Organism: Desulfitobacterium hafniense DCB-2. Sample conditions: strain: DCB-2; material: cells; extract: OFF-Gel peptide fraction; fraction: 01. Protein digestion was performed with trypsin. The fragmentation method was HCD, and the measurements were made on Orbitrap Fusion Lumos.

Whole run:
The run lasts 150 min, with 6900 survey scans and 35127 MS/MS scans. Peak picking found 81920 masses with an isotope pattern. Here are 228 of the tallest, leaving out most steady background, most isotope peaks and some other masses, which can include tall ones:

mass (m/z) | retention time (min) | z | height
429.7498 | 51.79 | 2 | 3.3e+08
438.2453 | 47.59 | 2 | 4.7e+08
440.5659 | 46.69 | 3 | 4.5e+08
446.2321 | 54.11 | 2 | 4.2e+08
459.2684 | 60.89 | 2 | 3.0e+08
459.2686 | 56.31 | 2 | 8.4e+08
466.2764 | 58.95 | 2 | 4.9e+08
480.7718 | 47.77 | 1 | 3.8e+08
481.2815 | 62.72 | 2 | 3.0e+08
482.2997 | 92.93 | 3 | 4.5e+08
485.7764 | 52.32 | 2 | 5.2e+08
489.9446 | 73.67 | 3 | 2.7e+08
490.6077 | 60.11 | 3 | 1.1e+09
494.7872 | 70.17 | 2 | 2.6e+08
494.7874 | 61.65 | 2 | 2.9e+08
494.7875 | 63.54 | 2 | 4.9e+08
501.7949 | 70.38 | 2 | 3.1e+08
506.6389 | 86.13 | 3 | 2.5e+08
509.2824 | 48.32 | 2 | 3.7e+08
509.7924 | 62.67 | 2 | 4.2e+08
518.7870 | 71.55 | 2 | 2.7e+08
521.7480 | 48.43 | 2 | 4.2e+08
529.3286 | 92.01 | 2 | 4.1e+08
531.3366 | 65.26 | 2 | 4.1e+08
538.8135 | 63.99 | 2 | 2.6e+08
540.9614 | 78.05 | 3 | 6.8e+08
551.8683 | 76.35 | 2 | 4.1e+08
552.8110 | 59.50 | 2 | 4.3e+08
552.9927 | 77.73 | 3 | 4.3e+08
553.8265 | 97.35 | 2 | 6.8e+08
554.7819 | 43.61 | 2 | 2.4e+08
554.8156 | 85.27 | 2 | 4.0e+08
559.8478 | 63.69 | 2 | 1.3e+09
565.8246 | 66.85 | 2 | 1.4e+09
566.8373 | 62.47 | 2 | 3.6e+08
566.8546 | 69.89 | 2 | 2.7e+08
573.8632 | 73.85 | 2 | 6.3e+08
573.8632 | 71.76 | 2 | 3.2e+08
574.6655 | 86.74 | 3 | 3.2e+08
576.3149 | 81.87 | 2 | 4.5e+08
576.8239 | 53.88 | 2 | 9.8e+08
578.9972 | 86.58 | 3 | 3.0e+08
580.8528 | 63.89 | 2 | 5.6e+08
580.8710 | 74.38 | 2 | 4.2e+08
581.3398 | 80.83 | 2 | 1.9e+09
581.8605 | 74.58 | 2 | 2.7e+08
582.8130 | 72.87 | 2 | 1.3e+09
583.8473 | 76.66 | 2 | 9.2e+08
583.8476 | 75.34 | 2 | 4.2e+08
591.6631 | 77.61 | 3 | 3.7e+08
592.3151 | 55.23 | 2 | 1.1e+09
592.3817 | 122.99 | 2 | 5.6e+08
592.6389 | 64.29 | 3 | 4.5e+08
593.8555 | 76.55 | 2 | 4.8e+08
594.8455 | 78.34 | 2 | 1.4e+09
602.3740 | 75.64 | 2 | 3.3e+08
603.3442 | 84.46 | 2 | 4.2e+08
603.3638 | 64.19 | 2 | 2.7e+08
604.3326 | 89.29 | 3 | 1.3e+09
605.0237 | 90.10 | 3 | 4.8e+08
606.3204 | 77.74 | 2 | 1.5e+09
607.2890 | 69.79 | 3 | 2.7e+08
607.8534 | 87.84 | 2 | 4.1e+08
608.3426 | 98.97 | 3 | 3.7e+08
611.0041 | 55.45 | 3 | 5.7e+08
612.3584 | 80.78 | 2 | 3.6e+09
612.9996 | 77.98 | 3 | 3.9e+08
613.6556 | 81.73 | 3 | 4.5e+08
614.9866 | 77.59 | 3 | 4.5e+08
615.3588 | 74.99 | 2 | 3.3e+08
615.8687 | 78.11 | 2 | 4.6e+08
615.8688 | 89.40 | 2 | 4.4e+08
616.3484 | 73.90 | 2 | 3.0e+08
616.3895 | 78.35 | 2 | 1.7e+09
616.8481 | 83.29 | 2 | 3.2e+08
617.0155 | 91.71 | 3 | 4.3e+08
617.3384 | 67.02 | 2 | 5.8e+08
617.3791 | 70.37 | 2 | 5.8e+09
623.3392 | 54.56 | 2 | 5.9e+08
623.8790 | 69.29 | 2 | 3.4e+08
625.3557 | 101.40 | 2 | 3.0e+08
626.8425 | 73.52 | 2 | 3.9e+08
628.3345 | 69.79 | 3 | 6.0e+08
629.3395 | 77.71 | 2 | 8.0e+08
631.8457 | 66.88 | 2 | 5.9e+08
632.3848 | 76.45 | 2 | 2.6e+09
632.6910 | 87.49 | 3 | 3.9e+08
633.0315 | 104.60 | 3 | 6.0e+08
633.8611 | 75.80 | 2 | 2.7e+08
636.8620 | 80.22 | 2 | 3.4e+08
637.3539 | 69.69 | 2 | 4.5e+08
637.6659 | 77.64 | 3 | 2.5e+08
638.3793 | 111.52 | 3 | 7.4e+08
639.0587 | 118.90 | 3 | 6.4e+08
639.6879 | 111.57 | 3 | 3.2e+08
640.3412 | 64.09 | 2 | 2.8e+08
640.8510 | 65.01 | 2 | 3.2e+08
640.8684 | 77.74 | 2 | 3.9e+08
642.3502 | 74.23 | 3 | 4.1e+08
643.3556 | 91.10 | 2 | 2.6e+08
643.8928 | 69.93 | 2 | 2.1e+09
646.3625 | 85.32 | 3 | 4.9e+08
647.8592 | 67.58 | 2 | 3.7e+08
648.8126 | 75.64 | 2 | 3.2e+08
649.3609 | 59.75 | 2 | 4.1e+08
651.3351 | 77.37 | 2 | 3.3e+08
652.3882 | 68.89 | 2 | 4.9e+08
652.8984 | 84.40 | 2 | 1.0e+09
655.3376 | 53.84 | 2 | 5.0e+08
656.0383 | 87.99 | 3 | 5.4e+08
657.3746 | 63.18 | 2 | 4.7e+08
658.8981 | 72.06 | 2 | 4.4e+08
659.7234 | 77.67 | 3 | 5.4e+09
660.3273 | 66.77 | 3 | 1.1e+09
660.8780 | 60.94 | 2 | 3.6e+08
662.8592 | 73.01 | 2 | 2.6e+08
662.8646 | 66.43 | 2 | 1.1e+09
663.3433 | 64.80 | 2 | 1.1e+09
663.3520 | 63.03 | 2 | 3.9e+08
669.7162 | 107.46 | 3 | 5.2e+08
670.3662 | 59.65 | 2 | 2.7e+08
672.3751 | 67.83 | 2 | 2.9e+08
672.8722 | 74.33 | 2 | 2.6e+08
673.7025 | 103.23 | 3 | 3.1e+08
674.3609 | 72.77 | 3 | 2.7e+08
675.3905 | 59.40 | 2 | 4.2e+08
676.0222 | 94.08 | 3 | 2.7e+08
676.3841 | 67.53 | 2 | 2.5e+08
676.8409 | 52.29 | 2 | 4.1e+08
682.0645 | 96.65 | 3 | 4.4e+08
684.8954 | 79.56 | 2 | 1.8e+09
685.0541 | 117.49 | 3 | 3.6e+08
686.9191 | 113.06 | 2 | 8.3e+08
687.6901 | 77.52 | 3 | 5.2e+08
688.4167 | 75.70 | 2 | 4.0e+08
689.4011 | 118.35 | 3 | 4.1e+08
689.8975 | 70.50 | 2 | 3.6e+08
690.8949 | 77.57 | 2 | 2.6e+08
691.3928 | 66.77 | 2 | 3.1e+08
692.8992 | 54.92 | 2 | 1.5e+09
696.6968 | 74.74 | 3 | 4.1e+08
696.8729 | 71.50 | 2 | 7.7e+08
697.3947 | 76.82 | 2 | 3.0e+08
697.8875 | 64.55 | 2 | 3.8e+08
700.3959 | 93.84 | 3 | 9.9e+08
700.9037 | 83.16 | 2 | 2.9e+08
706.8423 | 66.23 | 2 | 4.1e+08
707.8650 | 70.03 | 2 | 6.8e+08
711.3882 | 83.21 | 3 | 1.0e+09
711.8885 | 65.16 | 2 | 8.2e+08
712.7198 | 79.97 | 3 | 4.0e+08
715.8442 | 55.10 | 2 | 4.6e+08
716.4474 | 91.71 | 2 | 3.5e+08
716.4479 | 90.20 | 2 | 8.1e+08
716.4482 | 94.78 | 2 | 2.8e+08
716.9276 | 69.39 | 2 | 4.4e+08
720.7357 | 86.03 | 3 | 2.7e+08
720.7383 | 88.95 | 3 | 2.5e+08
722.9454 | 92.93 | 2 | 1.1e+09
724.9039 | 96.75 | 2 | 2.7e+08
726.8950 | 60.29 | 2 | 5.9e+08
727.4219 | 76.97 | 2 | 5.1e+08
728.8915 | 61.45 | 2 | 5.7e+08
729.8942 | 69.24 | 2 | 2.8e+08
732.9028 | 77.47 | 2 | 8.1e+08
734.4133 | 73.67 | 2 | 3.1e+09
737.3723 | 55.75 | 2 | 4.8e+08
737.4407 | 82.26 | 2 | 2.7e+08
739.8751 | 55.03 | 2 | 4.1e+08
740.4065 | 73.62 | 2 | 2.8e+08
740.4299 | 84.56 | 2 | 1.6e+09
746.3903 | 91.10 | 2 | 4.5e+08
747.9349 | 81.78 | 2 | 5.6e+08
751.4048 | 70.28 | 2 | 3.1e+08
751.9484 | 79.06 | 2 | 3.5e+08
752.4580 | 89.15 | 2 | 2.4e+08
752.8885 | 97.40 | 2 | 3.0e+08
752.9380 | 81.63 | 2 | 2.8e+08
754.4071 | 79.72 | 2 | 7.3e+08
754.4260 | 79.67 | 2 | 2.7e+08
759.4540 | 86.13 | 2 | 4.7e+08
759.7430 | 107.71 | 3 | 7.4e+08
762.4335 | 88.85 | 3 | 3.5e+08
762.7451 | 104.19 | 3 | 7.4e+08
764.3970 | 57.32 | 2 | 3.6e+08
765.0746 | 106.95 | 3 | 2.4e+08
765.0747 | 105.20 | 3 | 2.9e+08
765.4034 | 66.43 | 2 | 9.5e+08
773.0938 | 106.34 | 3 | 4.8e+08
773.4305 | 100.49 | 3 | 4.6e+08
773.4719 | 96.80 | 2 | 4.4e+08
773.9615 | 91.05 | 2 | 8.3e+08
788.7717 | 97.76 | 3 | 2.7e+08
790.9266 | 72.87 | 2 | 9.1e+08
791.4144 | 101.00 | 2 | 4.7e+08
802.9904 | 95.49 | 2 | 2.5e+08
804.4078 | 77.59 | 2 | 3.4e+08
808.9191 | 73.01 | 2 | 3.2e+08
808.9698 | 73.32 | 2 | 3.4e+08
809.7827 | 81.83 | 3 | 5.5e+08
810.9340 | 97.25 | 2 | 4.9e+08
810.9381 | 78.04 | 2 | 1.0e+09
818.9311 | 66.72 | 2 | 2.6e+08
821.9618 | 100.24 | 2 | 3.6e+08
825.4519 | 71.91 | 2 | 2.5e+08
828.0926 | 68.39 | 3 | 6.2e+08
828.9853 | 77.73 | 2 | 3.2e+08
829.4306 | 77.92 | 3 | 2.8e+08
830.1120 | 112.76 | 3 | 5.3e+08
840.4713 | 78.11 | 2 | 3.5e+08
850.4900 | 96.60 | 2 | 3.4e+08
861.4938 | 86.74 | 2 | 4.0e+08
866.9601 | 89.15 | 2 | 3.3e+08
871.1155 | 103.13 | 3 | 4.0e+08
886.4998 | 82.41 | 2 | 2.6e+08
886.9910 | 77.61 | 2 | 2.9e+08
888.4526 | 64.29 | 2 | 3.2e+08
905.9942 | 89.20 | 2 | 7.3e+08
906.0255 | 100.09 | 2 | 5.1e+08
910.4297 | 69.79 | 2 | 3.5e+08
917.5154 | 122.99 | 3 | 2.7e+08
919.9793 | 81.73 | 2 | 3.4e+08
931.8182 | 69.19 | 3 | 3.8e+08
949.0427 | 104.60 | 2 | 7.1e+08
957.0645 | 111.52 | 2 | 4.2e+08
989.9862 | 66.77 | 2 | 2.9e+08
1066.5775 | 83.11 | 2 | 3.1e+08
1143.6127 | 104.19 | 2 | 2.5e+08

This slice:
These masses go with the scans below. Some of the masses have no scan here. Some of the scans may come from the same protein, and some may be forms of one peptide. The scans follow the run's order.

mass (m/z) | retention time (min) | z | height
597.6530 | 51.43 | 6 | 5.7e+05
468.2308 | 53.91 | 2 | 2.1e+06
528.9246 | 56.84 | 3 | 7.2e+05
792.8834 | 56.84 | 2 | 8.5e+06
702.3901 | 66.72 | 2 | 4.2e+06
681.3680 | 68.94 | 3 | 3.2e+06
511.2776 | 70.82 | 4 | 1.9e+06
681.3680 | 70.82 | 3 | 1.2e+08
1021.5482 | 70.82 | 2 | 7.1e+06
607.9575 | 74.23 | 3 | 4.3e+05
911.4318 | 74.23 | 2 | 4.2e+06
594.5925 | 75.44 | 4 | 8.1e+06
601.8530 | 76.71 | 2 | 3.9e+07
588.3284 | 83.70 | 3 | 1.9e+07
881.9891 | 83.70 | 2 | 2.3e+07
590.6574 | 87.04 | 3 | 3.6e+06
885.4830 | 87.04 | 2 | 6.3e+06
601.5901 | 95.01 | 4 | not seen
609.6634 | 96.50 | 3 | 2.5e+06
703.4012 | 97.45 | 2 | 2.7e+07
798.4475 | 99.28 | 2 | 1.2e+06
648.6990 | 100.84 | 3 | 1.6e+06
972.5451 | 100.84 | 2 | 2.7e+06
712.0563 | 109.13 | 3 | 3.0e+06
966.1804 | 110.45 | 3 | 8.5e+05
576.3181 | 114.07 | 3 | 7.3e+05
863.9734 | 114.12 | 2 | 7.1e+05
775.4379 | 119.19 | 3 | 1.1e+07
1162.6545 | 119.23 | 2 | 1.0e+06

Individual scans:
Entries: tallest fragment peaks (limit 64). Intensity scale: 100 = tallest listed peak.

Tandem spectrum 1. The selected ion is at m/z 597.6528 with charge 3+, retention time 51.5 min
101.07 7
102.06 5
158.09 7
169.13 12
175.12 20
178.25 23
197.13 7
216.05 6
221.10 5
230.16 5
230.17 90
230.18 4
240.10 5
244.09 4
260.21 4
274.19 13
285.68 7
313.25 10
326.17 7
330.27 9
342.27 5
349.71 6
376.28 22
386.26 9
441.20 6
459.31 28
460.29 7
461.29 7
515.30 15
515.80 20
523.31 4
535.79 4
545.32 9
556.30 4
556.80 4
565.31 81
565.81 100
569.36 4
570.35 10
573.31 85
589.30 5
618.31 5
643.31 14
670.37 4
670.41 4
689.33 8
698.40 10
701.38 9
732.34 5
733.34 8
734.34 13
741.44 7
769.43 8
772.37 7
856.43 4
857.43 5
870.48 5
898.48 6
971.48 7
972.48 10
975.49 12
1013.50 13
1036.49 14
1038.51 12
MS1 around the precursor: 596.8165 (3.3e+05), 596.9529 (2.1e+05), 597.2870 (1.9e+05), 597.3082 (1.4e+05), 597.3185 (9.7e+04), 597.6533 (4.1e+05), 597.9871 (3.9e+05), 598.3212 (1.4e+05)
First choice: no peptide assigned

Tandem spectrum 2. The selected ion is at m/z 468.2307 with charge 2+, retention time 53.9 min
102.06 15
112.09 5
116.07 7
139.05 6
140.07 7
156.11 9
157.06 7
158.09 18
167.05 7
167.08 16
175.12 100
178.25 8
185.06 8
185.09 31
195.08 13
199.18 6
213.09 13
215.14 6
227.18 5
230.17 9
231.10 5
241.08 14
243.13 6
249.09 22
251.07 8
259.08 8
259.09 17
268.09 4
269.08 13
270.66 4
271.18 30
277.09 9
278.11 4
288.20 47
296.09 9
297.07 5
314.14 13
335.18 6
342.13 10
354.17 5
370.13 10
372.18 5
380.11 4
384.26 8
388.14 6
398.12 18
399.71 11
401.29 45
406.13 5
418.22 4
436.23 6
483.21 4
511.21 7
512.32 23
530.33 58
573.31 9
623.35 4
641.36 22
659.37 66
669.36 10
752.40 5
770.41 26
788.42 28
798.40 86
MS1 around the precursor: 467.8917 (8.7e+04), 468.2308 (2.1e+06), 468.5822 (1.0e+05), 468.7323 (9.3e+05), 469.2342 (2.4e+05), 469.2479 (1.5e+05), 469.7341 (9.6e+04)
First choice: (+42.01)-M(+15.99)SEEIIR
Reliability: 99%
Assignments:
102.06,E immonium
112.09,R-NH3 immonium
158.09,y1-NH3
175.12,y1
199.18,int(II-CO)
213.09,b2-CH4SO
215.14,int(EI-CO)
227.18,int(II)
231.10,int(EE-CO)
241.08,int(EE-H2O)
243.13,int(EI)
249.09,a2
259.08,b2-H2O
259.09,int(EE)
271.18,y2-NH3
277.09,b2
288.20,y2
342.13,b3-CH4SO
354.17,int(EEI-H2O)
372.18,int(EEI)
384.26,y3-NH3
401.29,y3
406.13,b3
436.23,precursor-CH4SO 2+
512.32,y4-H2O
530.33,y4
641.36,y5-H2O
659.37,y5

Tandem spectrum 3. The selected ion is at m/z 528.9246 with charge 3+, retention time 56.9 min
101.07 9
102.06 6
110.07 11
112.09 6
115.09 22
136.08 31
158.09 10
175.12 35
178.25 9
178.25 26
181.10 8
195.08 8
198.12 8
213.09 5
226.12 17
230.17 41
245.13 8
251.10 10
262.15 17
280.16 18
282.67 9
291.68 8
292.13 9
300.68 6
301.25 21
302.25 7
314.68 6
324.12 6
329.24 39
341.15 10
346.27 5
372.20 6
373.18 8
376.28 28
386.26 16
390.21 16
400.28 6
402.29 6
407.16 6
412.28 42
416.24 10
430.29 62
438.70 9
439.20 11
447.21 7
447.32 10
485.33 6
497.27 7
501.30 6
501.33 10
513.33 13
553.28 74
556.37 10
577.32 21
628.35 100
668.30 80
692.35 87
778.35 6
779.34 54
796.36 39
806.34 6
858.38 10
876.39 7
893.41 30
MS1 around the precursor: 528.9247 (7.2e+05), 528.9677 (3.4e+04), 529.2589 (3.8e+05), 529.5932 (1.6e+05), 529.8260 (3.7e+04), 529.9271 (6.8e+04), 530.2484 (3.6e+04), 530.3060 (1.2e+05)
First choice: (+229.16)-VTM(+15.99)DPQDYQSR
Reliability: 99%
Assignments:
101.07,Q immonium
112.09,R-NH3 immonium
136.08,Y immonium
158.09,y1-NH3
175.12,y1
198.12,int(PQ-CO)
213.09,int(DP)
226.12,int(PQ)
230.17,cleaved tag
245.13,y2-NH3
262.15,y2
292.13,int(YQ)
301.25,a1
329.24,b1
341.15,int(DPQ)
372.20,y3-H2O
373.18,y3-NH3
390.21,y3
402.29,a2
407.16,int(QDY)
412.28,b2-H2O
430.29,b2
438.70,y7-NH3 2+
447.21,y7 2+
513.33,b3-CH4SO
553.28,y4
577.32,b3
628.35,b4-CH4SO
668.30,y5
692.35,b4
778.35,y6-H2O
779.34,y6-NH3
796.36,y6
876.39,y7-NH3
893.41,y7

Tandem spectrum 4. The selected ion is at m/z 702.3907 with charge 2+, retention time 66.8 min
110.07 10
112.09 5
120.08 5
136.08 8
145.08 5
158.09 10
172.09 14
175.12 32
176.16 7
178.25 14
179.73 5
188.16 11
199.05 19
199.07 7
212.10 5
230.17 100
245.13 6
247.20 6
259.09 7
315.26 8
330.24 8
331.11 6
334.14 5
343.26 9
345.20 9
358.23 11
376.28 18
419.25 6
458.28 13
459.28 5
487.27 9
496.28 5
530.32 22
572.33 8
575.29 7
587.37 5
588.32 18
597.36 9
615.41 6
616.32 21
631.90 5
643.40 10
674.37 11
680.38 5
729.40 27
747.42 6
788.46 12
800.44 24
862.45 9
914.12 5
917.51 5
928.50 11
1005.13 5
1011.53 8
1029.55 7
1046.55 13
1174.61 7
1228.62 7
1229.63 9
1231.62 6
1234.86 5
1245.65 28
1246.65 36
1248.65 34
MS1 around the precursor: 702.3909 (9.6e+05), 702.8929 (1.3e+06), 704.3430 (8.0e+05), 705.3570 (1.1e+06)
First choice: (+229.16)-QEELAQTISR
Reliability: 99%
Assignments:
112.09,R-NH3 immonium
158.09,y1-NH3
175.12,y1
230.17,cleaved tag
245.13,y2-NH3
330.24,a1
358.23,b1
459.28,a2
487.27,b2
588.32,a3
616.32,b3
729.40,b4
788.46,y7
800.44,b5
917.51,y8
928.50,b6
1011.53,b7-H2O
1029.55,b7
1046.55,y9

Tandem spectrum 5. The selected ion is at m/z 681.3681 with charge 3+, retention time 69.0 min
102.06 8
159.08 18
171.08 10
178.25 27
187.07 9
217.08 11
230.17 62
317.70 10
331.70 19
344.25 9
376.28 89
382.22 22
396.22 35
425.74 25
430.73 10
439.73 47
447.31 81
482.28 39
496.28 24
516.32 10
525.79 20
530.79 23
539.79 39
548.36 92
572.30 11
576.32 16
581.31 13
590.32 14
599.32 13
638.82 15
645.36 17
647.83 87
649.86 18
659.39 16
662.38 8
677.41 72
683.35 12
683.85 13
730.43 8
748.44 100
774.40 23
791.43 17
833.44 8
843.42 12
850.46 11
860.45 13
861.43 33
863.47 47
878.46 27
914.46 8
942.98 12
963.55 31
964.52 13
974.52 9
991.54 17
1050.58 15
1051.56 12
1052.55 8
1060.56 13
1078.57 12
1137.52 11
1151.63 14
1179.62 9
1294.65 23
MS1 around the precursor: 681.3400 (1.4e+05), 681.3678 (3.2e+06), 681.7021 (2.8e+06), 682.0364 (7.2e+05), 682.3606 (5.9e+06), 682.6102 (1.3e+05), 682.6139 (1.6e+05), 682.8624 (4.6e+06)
First choice: (+229.16)-RFEESLSTDAETAK(+229.16)
Reliability: 99%
Assignments:
102.06,E immonium
159.08,int(DA-CO)
187.07,int(DA)
217.08,int(ES)
230.17,cleaved tag
331.70,b3 2+
376.28,y1
396.22,b4 2+
430.73,b5-H2O 2+
439.73,b5 2+
447.31,y2
496.28,b6 2+
516.32,b2-NH3
530.79,b7-H2O 2+
539.79,b7 2+
548.36,y3
581.31,b8-H2O 2+
590.32,b8 2+
638.82,b9-H2O 2+
645.36,b3-NH3
647.83,b9 2+
659.39,y4-H2O
662.38,b3
677.41,y4
683.35,b10 2+
683.85,b10 2+ isotope
730.43,y5-H2O
748.44,y5
774.40,b4-NH3
791.43,b4
850.46,a5
860.45,b5-H2O
861.43,b5-NH3
863.47,y6
878.46,b5
963.55,a6
964.52,y7
974.52,b6-NH3
991.54,b6
1050.58,a7
1060.56,b7-H2O
1078.57,b7
1151.63,a8
1179.62,b8
1294.65,b9

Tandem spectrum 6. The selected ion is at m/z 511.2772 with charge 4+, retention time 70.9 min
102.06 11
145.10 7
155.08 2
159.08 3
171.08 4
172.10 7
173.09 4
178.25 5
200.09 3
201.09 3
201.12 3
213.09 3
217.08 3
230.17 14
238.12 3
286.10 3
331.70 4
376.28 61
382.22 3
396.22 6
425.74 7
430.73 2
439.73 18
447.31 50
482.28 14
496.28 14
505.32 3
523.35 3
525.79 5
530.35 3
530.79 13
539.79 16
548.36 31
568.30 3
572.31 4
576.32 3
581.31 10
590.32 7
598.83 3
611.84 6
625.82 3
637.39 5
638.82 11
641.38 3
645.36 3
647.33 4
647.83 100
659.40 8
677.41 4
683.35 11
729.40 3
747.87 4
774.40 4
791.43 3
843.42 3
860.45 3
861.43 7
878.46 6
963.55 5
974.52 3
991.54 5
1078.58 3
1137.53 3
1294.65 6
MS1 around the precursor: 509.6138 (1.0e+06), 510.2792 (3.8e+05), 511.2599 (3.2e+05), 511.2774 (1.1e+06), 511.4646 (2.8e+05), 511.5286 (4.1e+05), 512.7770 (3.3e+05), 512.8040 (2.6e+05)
The same neutral mass as scan 5, in a different charge state, but 2 min later. Shared peaks include that scan's b8 2+, b9, b9 2+, b10 2+, y1, y2, y3 and y4.
First choice: (+229.16)-RFEESLSTDAETAK(+229.16)
Reliability: 99%
Assignments:
102.06,E immonium
145.10,int(TA-CO)
155.08,int(TA-H2O)
173.09,int(TA)
201.09,int(AE)
201.12,int(SL)
217.08,int(ES)
230.17,cleaved tag
331.70,b3 2+
376.28,y1
396.22,b4 2+
430.73,b5-H2O 2+
439.73,b5 2+
447.31,y2
496.28,b6 2+
530.35,y3-H2O
530.79,b7-H2O 2+
539.79,b7 2+
548.36,y3
581.31,b8-H2O 2+
590.32,b8 2+
638.82,b9-H2O 2+
645.36,b3-NH3
647.83,b9 2+
659.40,y4-H2O
677.41,y4
683.35,b10 2+
747.87,b11 2+
774.40,b4-NH3
791.43,b4
860.45,b5-H2O
861.43,b5-NH3
878.46,b5
963.55,a6
974.52,b6-NH3
991.54,b6
1078.58,b7
1294.65,b9

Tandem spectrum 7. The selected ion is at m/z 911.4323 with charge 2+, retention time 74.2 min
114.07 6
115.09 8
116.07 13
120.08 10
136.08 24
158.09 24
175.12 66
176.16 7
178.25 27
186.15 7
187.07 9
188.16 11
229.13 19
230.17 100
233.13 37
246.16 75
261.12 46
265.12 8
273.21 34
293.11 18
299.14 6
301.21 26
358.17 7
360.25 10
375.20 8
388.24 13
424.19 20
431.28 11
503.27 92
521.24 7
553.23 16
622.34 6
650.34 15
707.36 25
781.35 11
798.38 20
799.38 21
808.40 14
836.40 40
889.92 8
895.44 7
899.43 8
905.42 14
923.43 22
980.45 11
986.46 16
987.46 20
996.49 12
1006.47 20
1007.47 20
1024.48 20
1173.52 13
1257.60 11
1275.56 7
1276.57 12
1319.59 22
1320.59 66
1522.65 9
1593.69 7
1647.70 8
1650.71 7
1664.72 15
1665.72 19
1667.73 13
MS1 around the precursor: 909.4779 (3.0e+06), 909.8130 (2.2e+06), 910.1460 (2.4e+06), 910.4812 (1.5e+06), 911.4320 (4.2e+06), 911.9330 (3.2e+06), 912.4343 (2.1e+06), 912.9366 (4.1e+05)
First choice: (+229.16)-ASDFGESTPYYEAR
Reliability: 99%
Assignments:
120.08,F immonium
136.08,Y immonium
158.09,y1-NH3
175.12,y1
187.07,int(GE)
229.13,y2-NH3
230.17,cleaved tag
233.13,int(PY-CO)
246.16,y2
261.12,int(PY)
265.12,int(YE-CO)
273.21,a1
293.11,int(YE)
301.21,b1
358.17,y3-NH3
360.25,a2
375.20,y3
388.24,b2
424.19,int(PYY)
503.27,b3
521.24,y4-NH3
553.23,int(PYYE)
622.34,a4
650.34,b4
707.36,b5
781.35,y6-NH3
798.38,y6
808.40,a6
836.40,b6
895.44,a7
899.43,y7
905.42,b7-H2O
923.43,b7
986.46,y8
996.49,a8
1006.47,b8-H2O
1007.47,b8-H2O isotope
1024.48,b8
1319.59,y11

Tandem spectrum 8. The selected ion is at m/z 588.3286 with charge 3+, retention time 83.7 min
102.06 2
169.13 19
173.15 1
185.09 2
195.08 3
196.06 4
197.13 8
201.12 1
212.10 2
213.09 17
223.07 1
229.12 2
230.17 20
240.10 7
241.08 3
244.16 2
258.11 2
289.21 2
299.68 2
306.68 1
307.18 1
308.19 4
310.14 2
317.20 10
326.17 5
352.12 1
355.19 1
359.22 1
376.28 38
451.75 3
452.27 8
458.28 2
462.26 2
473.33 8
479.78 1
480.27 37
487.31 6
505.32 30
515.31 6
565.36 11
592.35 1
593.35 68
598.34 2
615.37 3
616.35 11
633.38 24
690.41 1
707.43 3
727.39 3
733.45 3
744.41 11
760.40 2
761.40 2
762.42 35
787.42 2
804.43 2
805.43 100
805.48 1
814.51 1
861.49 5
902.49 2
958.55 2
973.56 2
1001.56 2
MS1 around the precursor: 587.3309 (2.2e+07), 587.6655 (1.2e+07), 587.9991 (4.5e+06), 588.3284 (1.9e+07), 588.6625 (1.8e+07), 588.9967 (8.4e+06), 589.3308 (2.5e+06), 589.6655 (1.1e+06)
First choice: (+229.16)-SYLPDPVEQEK(+229.16)
Reliability: 99%
Assignments:
102.06,E immonium
169.13,int(PV-CO)
185.09,int(PD-CO)
197.13,int(PV)
201.12,int(VE-CO)
213.09,int(PD)
229.12,int(VE)
230.17,cleaved tag
240.10,int(EQ-H2O)
244.16,y2-H2O 2+
258.11,int(EQ)
289.21,a1
308.19,y3-H2O 2+
310.14,int(PDP)
317.20,b1
326.17,int(LPD)
376.28,y1
452.27,a2
462.26,b2-H2O
479.78,y6 2+
480.27,b2
487.31,y2-H2O
505.32,y2
565.36,a3
593.35,b3
615.37,y3-H2O
616.35,y3-NH3
633.38,y3
690.41,b4
744.41,y4-H2O
762.42,y4
787.42,b5-H2O
805.43,b5
861.49,y5
902.49,b6
958.55,y6
973.56,a7
1001.56,b7

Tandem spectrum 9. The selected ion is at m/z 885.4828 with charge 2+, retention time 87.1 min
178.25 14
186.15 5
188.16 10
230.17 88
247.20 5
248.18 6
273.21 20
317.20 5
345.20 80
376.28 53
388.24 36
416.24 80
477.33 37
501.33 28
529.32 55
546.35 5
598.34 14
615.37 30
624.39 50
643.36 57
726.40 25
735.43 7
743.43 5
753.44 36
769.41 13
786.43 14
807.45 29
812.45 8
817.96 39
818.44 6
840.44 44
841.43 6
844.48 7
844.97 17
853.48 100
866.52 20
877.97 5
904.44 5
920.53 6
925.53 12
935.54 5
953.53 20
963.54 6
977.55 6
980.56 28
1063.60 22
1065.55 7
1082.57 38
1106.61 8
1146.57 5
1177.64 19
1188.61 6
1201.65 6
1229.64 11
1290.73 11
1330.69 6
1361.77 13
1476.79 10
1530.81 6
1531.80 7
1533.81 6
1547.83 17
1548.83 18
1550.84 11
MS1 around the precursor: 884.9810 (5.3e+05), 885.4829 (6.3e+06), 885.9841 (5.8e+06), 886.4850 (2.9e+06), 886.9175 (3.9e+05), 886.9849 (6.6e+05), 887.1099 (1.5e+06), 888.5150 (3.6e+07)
First choice: (+229.16)-DALNM(+15.99)NLEFTK(+229.16)
Reliability: 99%
Assignments:
230.17,cleaved tag
317.20,a1
345.20,b1
376.28,y1
388.24,a2
416.24,b2
477.33,y2
501.33,a3
529.32,b3
615.37,a4
624.39,y3
643.36,b4
726.40,b5-CH4SO
735.43,y4-H2O
753.44,y4
840.44,b6-CH4SO
853.48,precursor-CH4SO 2+
866.52,y5
904.44,b6
953.53,b7-CH4SO
963.54,y6-NH3
980.56,y6
1063.60,y7-CH4SO
1082.57,b8-CH4SO
1146.57,b8
1177.64,y8-CH4SO
1229.64,b9-CH4SO
1290.73,y9-CH4SO
1330.69,b10-CH4SO
1361.77,y10-CH4SO

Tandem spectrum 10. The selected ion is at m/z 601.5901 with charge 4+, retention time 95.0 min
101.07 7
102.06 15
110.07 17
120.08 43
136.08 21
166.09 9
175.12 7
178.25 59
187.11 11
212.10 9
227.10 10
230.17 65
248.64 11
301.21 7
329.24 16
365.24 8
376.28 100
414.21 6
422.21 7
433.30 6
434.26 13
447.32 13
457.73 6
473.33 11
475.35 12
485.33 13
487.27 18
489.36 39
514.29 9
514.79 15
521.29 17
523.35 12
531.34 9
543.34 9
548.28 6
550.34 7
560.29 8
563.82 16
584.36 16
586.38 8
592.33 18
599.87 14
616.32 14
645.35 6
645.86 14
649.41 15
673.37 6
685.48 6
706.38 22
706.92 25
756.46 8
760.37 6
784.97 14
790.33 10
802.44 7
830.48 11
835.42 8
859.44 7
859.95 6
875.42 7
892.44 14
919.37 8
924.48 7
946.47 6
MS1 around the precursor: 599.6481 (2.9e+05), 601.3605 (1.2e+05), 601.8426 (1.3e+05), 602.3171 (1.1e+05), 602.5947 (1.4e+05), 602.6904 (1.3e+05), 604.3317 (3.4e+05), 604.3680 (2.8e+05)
First choice: (+229.16)-GFSANEGVDVVIRPEDLK(+229.16)
Reliability: 99%
Assignments:
102.06,E immonium
120.08,F immonium
227.10,int(PE)
230.17,cleaved tag
376.28,y1
434.26,b2
489.36,y2
521.29,b3
550.34,y7 2+
586.38,y3-H2O
592.33,b4
599.87,y8 2+
649.41,y9 2+
706.38,b5
706.92,y10 2+
756.46,y11 2+
784.97,y12 2+
830.48,y5
835.42,b6
875.42,b7-NH3
892.44,b7

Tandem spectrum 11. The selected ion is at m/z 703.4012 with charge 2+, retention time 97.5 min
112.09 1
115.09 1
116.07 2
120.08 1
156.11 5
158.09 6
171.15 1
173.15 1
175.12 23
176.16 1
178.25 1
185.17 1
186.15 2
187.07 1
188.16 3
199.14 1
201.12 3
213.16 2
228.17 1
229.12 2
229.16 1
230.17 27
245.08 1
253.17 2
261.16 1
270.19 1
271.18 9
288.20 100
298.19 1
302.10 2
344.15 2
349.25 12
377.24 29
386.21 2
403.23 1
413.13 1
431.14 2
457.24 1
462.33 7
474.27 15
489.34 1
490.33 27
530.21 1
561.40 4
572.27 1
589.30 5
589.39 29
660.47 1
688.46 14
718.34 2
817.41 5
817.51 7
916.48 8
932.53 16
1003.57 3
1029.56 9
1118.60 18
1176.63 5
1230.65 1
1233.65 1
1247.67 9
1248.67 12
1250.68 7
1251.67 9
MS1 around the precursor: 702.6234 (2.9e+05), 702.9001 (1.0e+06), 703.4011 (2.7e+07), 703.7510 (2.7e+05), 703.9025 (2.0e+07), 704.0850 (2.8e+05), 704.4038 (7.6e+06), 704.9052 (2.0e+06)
First choice: (+229.16)-FIVVEDADLR
Reliability: 99%
Assignments:
112.09,R-NH3 immonium
120.08,F immonium
158.09,y1-NH3
171.15,int(VV-CO)
175.12,y1
185.17,int(IV-CO)
187.07,int(DA)
199.14,int(VV)
201.12,int(VE-CO)
213.16,int(IV)
229.12,int(VE)
230.17,cleaved tag
245.08,int(ED)
270.19,y2-H2O
271.18,y2-NH3
288.20,y2
302.10,int(DAD)
344.15,int(VED)
349.25,a1
377.24,b1
386.21,y3-NH3
403.23,y3
431.14,int(EDAD)
457.24,y4-NH3
462.33,a2
474.27,y4
490.33,b2
561.40,a3
572.27,y5-NH3
589.30,y5
589.39,b3
660.47,a4
688.46,b4
718.34,y6
817.41,y7
817.51,b5
916.48,y8
932.53,b6
1003.57,b7
1029.56,y9
1118.60,b8

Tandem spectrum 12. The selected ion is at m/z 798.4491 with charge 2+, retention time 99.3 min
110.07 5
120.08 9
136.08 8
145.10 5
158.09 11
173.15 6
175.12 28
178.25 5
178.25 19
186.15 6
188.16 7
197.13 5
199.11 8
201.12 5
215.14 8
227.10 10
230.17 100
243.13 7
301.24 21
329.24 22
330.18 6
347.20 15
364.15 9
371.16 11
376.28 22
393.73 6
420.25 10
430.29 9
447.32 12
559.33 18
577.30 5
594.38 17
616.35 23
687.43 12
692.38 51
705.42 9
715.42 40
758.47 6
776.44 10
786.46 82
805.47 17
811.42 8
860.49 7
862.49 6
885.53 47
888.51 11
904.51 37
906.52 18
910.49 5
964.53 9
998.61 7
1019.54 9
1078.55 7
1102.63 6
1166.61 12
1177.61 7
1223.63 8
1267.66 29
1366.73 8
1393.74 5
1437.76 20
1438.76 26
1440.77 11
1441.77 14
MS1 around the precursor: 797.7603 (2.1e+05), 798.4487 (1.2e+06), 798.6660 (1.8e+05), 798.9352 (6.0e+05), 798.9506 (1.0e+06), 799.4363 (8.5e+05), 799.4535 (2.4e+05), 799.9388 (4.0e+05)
First choice: (+229.16)-VTFDITLTETAR
Reliability: 99%
Assignments:
120.08,F immonium
158.09,y1-NH3
175.12,y1
230.17,cleaved tag
301.24,a1
329.24,b1
330.18,y3-NH3
347.20,y3
364.15,int(TFD)
430.29,b2
577.30,y5
692.38,b4
805.47,b5
888.51,b6-H2O
904.51,y8
906.52,b6
1019.54,y9
1102.63,b8-H2O
1166.61,y10
1267.66,y11

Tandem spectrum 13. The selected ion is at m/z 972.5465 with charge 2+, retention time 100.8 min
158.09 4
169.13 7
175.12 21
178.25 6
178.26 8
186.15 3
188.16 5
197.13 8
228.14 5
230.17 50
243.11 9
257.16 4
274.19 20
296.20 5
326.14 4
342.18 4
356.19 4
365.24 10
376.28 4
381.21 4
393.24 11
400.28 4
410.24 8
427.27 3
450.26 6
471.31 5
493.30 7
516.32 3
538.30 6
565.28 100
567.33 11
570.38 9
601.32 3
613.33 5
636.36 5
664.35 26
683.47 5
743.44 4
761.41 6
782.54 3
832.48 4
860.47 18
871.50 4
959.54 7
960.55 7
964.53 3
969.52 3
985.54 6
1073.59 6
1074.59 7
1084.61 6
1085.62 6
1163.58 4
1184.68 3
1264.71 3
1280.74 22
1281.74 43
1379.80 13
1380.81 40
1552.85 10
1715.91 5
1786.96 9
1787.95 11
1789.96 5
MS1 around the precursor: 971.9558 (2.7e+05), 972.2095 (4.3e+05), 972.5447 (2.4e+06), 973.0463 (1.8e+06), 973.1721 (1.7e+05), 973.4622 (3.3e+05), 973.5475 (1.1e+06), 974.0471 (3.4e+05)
First choice: (+229.16)-YGDVPVVNQLNLEVR
Reliability: 99%
Assignments:
158.09,y1-NH3
169.13,int(VP-CO)
175.12,y1
197.13,int(VP)
228.14,int(LN)
230.17,cleaved tag
243.11,int(NQ)
257.16,y2-NH3
274.19,y2
296.20,int(VPV)
342.18,int(VNQ)
356.19,int(NQL)
365.24,a1
393.24,b1
410.24,int(PVVN)
450.26,b2
516.32,y4
538.30,int(PVVNQ)
565.28,b3
613.33,y5-NH3
636.36,a4
664.35,b4
743.44,y6
761.41,b5
832.48,a6
860.47,b6
871.50,y7
959.54,b7
960.55,b7 isotope
985.54,y8
1073.59,b8
1074.59,b8 isotope
1084.61,y9
1085.62,y9 isotope
1280.74,y11
1379.80,y12

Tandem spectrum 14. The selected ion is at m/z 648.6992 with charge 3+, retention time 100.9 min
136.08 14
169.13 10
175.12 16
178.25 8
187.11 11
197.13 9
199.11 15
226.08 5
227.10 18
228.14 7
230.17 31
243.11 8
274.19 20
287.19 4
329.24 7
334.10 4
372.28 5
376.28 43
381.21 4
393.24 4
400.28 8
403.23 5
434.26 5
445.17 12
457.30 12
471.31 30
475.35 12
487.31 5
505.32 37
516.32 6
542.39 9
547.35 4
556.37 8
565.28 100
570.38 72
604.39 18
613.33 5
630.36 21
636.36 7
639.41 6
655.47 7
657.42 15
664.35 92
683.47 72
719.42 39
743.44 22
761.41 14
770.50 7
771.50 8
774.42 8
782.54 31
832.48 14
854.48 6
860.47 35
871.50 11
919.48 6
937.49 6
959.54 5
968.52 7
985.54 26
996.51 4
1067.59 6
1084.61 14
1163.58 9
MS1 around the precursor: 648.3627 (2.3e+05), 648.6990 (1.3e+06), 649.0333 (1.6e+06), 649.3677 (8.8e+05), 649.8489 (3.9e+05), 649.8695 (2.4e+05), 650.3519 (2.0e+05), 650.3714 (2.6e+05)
Same neutral mass as scan 13, at another charge and at about the same time. Shared peaks include that scan's b7, y1, y2, y4, y6, y7, y8 and y9.
First choice: (+229.16)-YGDVPVVNQLNLEVR
Reliability: 99%
Assignments:
136.08,Y immonium
175.12,y1
230.17,cleaved tag
274.19,y2
393.24,b1
403.23,y3
516.32,y4
565.28,b3
613.33,y5-NH3
630.36,y5
636.36,a4
664.35,b4
743.44,y6
761.41,b5
832.48,a6
854.48,y7-NH3
860.47,b6
871.50,y7
959.54,b7
968.52,y8-NH3
985.54,y8
1067.59,y9-NH3
1084.61,y9

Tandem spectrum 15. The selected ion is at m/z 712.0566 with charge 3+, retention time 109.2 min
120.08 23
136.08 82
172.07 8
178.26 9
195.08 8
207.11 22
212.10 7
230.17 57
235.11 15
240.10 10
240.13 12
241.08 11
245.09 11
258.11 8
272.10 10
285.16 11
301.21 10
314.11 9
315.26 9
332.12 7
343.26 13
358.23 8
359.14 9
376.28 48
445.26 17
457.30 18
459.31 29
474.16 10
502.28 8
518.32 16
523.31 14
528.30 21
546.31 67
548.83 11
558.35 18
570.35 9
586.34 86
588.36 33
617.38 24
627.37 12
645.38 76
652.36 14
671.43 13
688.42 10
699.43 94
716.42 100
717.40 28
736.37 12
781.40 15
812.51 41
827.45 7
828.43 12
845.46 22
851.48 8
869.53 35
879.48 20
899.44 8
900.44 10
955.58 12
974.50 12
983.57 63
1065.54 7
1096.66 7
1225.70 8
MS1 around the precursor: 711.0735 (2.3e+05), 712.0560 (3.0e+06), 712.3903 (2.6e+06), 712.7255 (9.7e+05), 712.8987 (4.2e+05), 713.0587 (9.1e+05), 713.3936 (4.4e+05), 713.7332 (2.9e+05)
First choice: (+229.16)-INELLGNLEQEEM(+15.99)K(+229.16)
Reliability: 99%
Assignments:
230.17,cleaved tag
285.16,int(LGN)
315.26,a1
343.26,b1
376.28,y1
457.30,b2
459.31,y2-CH4SO
523.31,y2
558.35,a3
586.34,b3
588.36,y3-CH4SO
652.36,y3
671.43,a4
699.43,b4
717.40,y4-CH4SO
781.40,y4
812.51,b5
845.46,y5-CH4SO
869.53,b6
955.58,a7
974.50,y6-CH4SO
983.57,b7
1096.66,b8
1225.70,b9

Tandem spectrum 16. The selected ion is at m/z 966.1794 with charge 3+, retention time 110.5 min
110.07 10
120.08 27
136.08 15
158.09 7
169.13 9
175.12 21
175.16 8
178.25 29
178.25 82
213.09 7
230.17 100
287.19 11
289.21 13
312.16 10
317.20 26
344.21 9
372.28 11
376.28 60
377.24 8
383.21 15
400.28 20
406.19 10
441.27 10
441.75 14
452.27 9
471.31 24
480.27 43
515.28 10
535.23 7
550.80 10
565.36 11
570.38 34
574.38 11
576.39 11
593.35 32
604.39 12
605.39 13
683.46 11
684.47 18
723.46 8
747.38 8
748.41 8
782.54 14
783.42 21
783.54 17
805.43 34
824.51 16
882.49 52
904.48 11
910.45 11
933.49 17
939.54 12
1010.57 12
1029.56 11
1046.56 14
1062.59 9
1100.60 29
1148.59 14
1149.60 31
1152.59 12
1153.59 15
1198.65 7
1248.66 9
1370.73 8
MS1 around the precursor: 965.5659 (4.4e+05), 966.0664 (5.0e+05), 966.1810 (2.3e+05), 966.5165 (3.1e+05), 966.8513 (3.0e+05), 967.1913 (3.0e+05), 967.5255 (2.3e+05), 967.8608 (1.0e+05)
Relative to scan 8, this peptide measures about 1133.55 Da heavier. The peaks in common include that scan's b1, b2, b3 and b5. Shifted by that mass, divided by the ion's charge: that scan's y6 2+ to 1046.56 (y15 2+ here).
First choice: (+229.16)-SYLPDPVEQEK(+229.16)LEYVLEC(+57.02)AR
Reliability: 99%
Assignments:
136.08,Y immonium
158.09,y1-NH3
175.12,y1
230.17,cleaved tag
289.21,a1
312.16,int(DPV)
317.20,b1
406.19,y3
452.27,a2
480.27,b2
535.23,y4
565.36,a3
593.35,b3
747.38,y6
805.43,b5
910.45,y7
1046.56,y15 2+
1152.59,y9
1153.59,y9 isotope
Likely interfering peptide: (+229.16)-NPPSTGVFALESVTATSADTFTVK(+229.16) [z=3] - y1 376.28, b2 441.27, y3 576.39, y4 723.46, b6 783.42, y5 824.51, b7 882.49, y6 939.54, y7 1010.57, b8 1029.56, b9 1100.60, y9 1198.65

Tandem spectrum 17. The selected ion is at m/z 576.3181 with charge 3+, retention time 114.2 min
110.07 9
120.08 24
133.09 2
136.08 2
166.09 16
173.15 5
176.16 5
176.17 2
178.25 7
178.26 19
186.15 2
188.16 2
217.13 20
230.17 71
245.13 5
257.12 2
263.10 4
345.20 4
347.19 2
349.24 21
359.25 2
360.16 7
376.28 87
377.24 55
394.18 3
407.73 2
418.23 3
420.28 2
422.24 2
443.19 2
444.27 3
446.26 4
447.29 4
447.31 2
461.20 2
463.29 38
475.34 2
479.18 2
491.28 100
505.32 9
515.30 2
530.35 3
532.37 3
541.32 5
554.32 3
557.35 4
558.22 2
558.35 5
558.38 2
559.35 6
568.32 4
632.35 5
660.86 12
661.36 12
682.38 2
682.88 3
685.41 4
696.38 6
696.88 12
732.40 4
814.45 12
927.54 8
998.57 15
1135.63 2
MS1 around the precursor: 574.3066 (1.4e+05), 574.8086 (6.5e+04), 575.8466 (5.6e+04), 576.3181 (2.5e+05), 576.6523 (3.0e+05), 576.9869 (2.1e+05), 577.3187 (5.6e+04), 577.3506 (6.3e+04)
First choice: (+229.16)-DVLQELAHQGAAVF
Reliability: 99%
Assignments:
110.07,H immonium
120.08,F immonium
166.09,y1
230.17,cleaved tag
345.20,b1
444.27,b2
557.35,b3
568.32,b8 2+
632.35,b9 2+
660.86,b10 2+
661.36,b10 2+ isotope
685.41,b4
696.38,b11 2+
814.45,b5
927.54,b6
998.57,b7
1135.63,b8

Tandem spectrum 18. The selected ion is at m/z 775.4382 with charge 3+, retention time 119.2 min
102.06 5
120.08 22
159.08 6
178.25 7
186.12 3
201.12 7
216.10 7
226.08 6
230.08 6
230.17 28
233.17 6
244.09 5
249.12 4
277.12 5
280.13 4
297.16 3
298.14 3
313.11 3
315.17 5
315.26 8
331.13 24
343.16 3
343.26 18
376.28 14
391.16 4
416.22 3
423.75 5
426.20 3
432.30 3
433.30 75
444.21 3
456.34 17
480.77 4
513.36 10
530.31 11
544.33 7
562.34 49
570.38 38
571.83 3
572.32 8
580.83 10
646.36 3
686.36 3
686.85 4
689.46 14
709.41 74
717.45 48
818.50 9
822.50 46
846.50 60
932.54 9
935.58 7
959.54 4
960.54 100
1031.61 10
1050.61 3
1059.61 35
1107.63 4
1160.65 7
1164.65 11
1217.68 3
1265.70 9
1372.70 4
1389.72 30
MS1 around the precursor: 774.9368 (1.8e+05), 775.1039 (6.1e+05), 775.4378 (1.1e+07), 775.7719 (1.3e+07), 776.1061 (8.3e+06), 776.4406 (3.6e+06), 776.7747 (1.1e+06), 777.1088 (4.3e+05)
First choice: (+229.16)-IIGGFENVTGGDILFEGK(+229.16)
Reliability: 99%
Assignments:
102.06,E immonium
120.08,F immonium
159.08,int(TG)
201.12,int(VT)
216.10,int(TGG)
226.08,int(EN-H2O)
230.08,int(GGD)
230.17,cleaved tag
244.09,int(EN)
249.12,int(FE-CO)
277.12,int(FE)
297.16,int(NVT-H2O)
315.17,int(NVT)
315.26,a1
331.13,int(TGGD)
343.16,int(ENV)
343.26,b1
376.28,y1
391.16,int(FEN)
433.30,y2
444.21,int(ENVT)
456.34,b2
513.36,b3
544.33,y3-H2O
562.34,y3
570.38,b4
689.46,a5
709.41,y4
717.45,b5
818.50,a6
822.50,y5
846.50,b6
932.54,a7
935.58,y6
960.54,b7
1031.61,a8
1050.61,y7
1059.61,b8
1107.63,y8
1160.65,b9
1164.65,y9
1217.68,b10
1265.70,y10
1372.70,b12-NH3
1389.72,b12

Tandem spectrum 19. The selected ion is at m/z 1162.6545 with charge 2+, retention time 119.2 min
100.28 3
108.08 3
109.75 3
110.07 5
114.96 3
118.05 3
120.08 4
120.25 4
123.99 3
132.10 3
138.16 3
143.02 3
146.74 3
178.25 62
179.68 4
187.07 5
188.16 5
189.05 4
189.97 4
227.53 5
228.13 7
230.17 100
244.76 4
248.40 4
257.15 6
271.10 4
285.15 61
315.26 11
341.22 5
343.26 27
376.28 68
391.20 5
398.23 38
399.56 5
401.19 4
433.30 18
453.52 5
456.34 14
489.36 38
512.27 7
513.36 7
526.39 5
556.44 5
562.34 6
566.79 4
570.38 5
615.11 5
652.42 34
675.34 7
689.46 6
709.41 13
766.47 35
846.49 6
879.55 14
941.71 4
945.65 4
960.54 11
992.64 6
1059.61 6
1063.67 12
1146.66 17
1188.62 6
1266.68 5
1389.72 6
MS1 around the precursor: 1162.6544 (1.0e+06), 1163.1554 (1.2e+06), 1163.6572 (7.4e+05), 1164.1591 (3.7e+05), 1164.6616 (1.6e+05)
The same neutral mass as scan 18, at another charge and at about the same time. Recurring here: scan 18's b6, b7, b8, b12, y1, y2, y3 and y4.
First choice: (+229.16)-IIGGFENVTGGDILFEGK(+229.16)
Reliability: 99%
Assignments:
120.08,F immonium
228.13,int(IGG)
230.17,cleaved tag
315.26,a1
343.26,b1
376.28,y1
433.30,y2
456.34,b2
513.36,b3
562.34,y3
570.38,b4
709.41,y4
846.49,b6
960.54,b7
1059.61,b8
1389.72,b12

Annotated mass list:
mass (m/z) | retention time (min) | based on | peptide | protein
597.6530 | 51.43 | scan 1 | unlabelled | -
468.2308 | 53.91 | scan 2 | (+42.01)-M(+15.99)SEEIIR | potA
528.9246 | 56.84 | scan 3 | (+229.16)-VTM(+15.99)DPQDYQSR | Trimethylamine-N-oxide reductase (Cytochrome c) (B8G0H6)
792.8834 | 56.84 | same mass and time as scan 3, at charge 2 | (+229.16)-VTM(+15.99)DPQDYQSR | Trimethylamine-N-oxide reductase (Cytochrome c) (B8G0H6)
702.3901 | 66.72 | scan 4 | (+229.16)-QEELAQTISR | Trimethylamine-N-oxide reductase (Cytochrome c) (B8G0H6)
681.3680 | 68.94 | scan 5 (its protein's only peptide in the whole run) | (+229.16)-RFEESLSTDAETAK(+229.16) | rpsT (rests on one peptide)
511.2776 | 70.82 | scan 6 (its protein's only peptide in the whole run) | (+229.16)-RFEESLSTDAETAK(+229.16) | rpsT (rests on one peptide)
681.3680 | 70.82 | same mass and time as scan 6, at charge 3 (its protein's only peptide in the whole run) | (+229.16)-RFEESLSTDAETAK(+229.16) | rpsT (rests on one peptide)
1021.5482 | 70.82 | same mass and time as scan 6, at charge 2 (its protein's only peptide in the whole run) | (+229.16)-RFEESLSTDAETAK(+229.16) | rpsT (rests on one peptide)
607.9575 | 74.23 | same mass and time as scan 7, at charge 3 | (+229.16)-ASDFGESTPYYEAR | Trimethylamine-N-oxide reductase (Cytochrome c) (B8G0H6)
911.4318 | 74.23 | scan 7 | (+229.16)-ASDFGESTPYYEAR | Trimethylamine-N-oxide reductase (Cytochrome c) (B8G0H6)
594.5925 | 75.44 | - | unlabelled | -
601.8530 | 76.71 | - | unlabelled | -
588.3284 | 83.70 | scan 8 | (+229.16)-SYLPDPVEQEK(+229.16) | Nitroreductase (B8G1R6)
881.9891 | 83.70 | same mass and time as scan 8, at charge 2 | (+229.16)-SYLPDPVEQEK(+229.16) | Nitroreductase (B8G1R6)
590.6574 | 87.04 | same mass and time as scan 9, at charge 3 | (+229.16)-DALNM(+15.99)NLEFTK(+229.16) | Trimethylamine-N-oxide reductase (Cytochrome c) (B8G0H6)
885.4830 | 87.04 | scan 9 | (+229.16)-DALNM(+15.99)NLEFTK(+229.16) | Trimethylamine-N-oxide reductase (Cytochrome c) (B8G0H6)
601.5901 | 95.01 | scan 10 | (+229.16)-GFSANEGVDVVIRPEDLK(+229.16) | a variant or close relative of potA
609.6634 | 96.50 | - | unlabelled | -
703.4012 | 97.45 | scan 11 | (+229.16)-FIVVEDADLR | Nitroreductase (B8G1R6)
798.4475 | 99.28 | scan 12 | (+229.16)-VTFDITLTETAR | Trimethylamine-N-oxide reductase (Cytochrome c) (B8G0H6)
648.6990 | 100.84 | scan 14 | (+229.16)-YGDVPVVNQLNLEVR | ABC transporter related (B8FV75)
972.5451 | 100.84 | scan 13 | (+229.16)-YGDVPVVNQLNLEVR | ABC transporter related (B8FV75)
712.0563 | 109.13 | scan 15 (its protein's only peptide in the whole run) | (+229.16)-INELLGNLEQEEM(+15.99)K(+229.16) | Metal dependent phosphohydrolase (B8FU78) (rests on one peptide)
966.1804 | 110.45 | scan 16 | (+229.16)-SYLPDPVEQEK(+229.16)LEYVLEC(+57.02)AR | Nitroreductase (B8G1R6)
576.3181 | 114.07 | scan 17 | (+229.16)-DVLQELAHQGAAVF | ABC transporter related (B8FV75)
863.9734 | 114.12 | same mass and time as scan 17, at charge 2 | (+229.16)-DVLQELAHQGAAVF | ABC transporter related (B8FV75)
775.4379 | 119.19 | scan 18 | (+229.16)-IIGGFENVTGGDILFEGK(+229.16) | potA
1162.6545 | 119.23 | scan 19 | (+229.16)-IIGGFENVTGGDILFEGK(+229.16) | potA

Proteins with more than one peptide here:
- Scans 2, 10, 18 and 19: 3 peptides of Spermidine/putrescine import ATP-binding protein PotA (potA, Q24XJ2) or of its close relatives.
- Scans 3, 4, 7, 9 and 12: 5 peptides of Trimethylamine-N-oxide reductase (Cytochrome c) (Dhaf_4918, B8G0H6). These scans cover residues 270-279, 335-345, 394-405, 541-551 and 646-659 of its 668 residues.
- Scans 8, 11 and 16: 3 peptides of Nitroreductase (Dhaf_0372, B8G1R6). These scans cover residues 15-34 and 47-56 of its 178 residues.
- Scans 13, 14 and 17: 2 peptides of ABC transporter related (Dhaf_2557, B8FV75). These scans cover residues 15-29 and 177-190 of its 259 residues.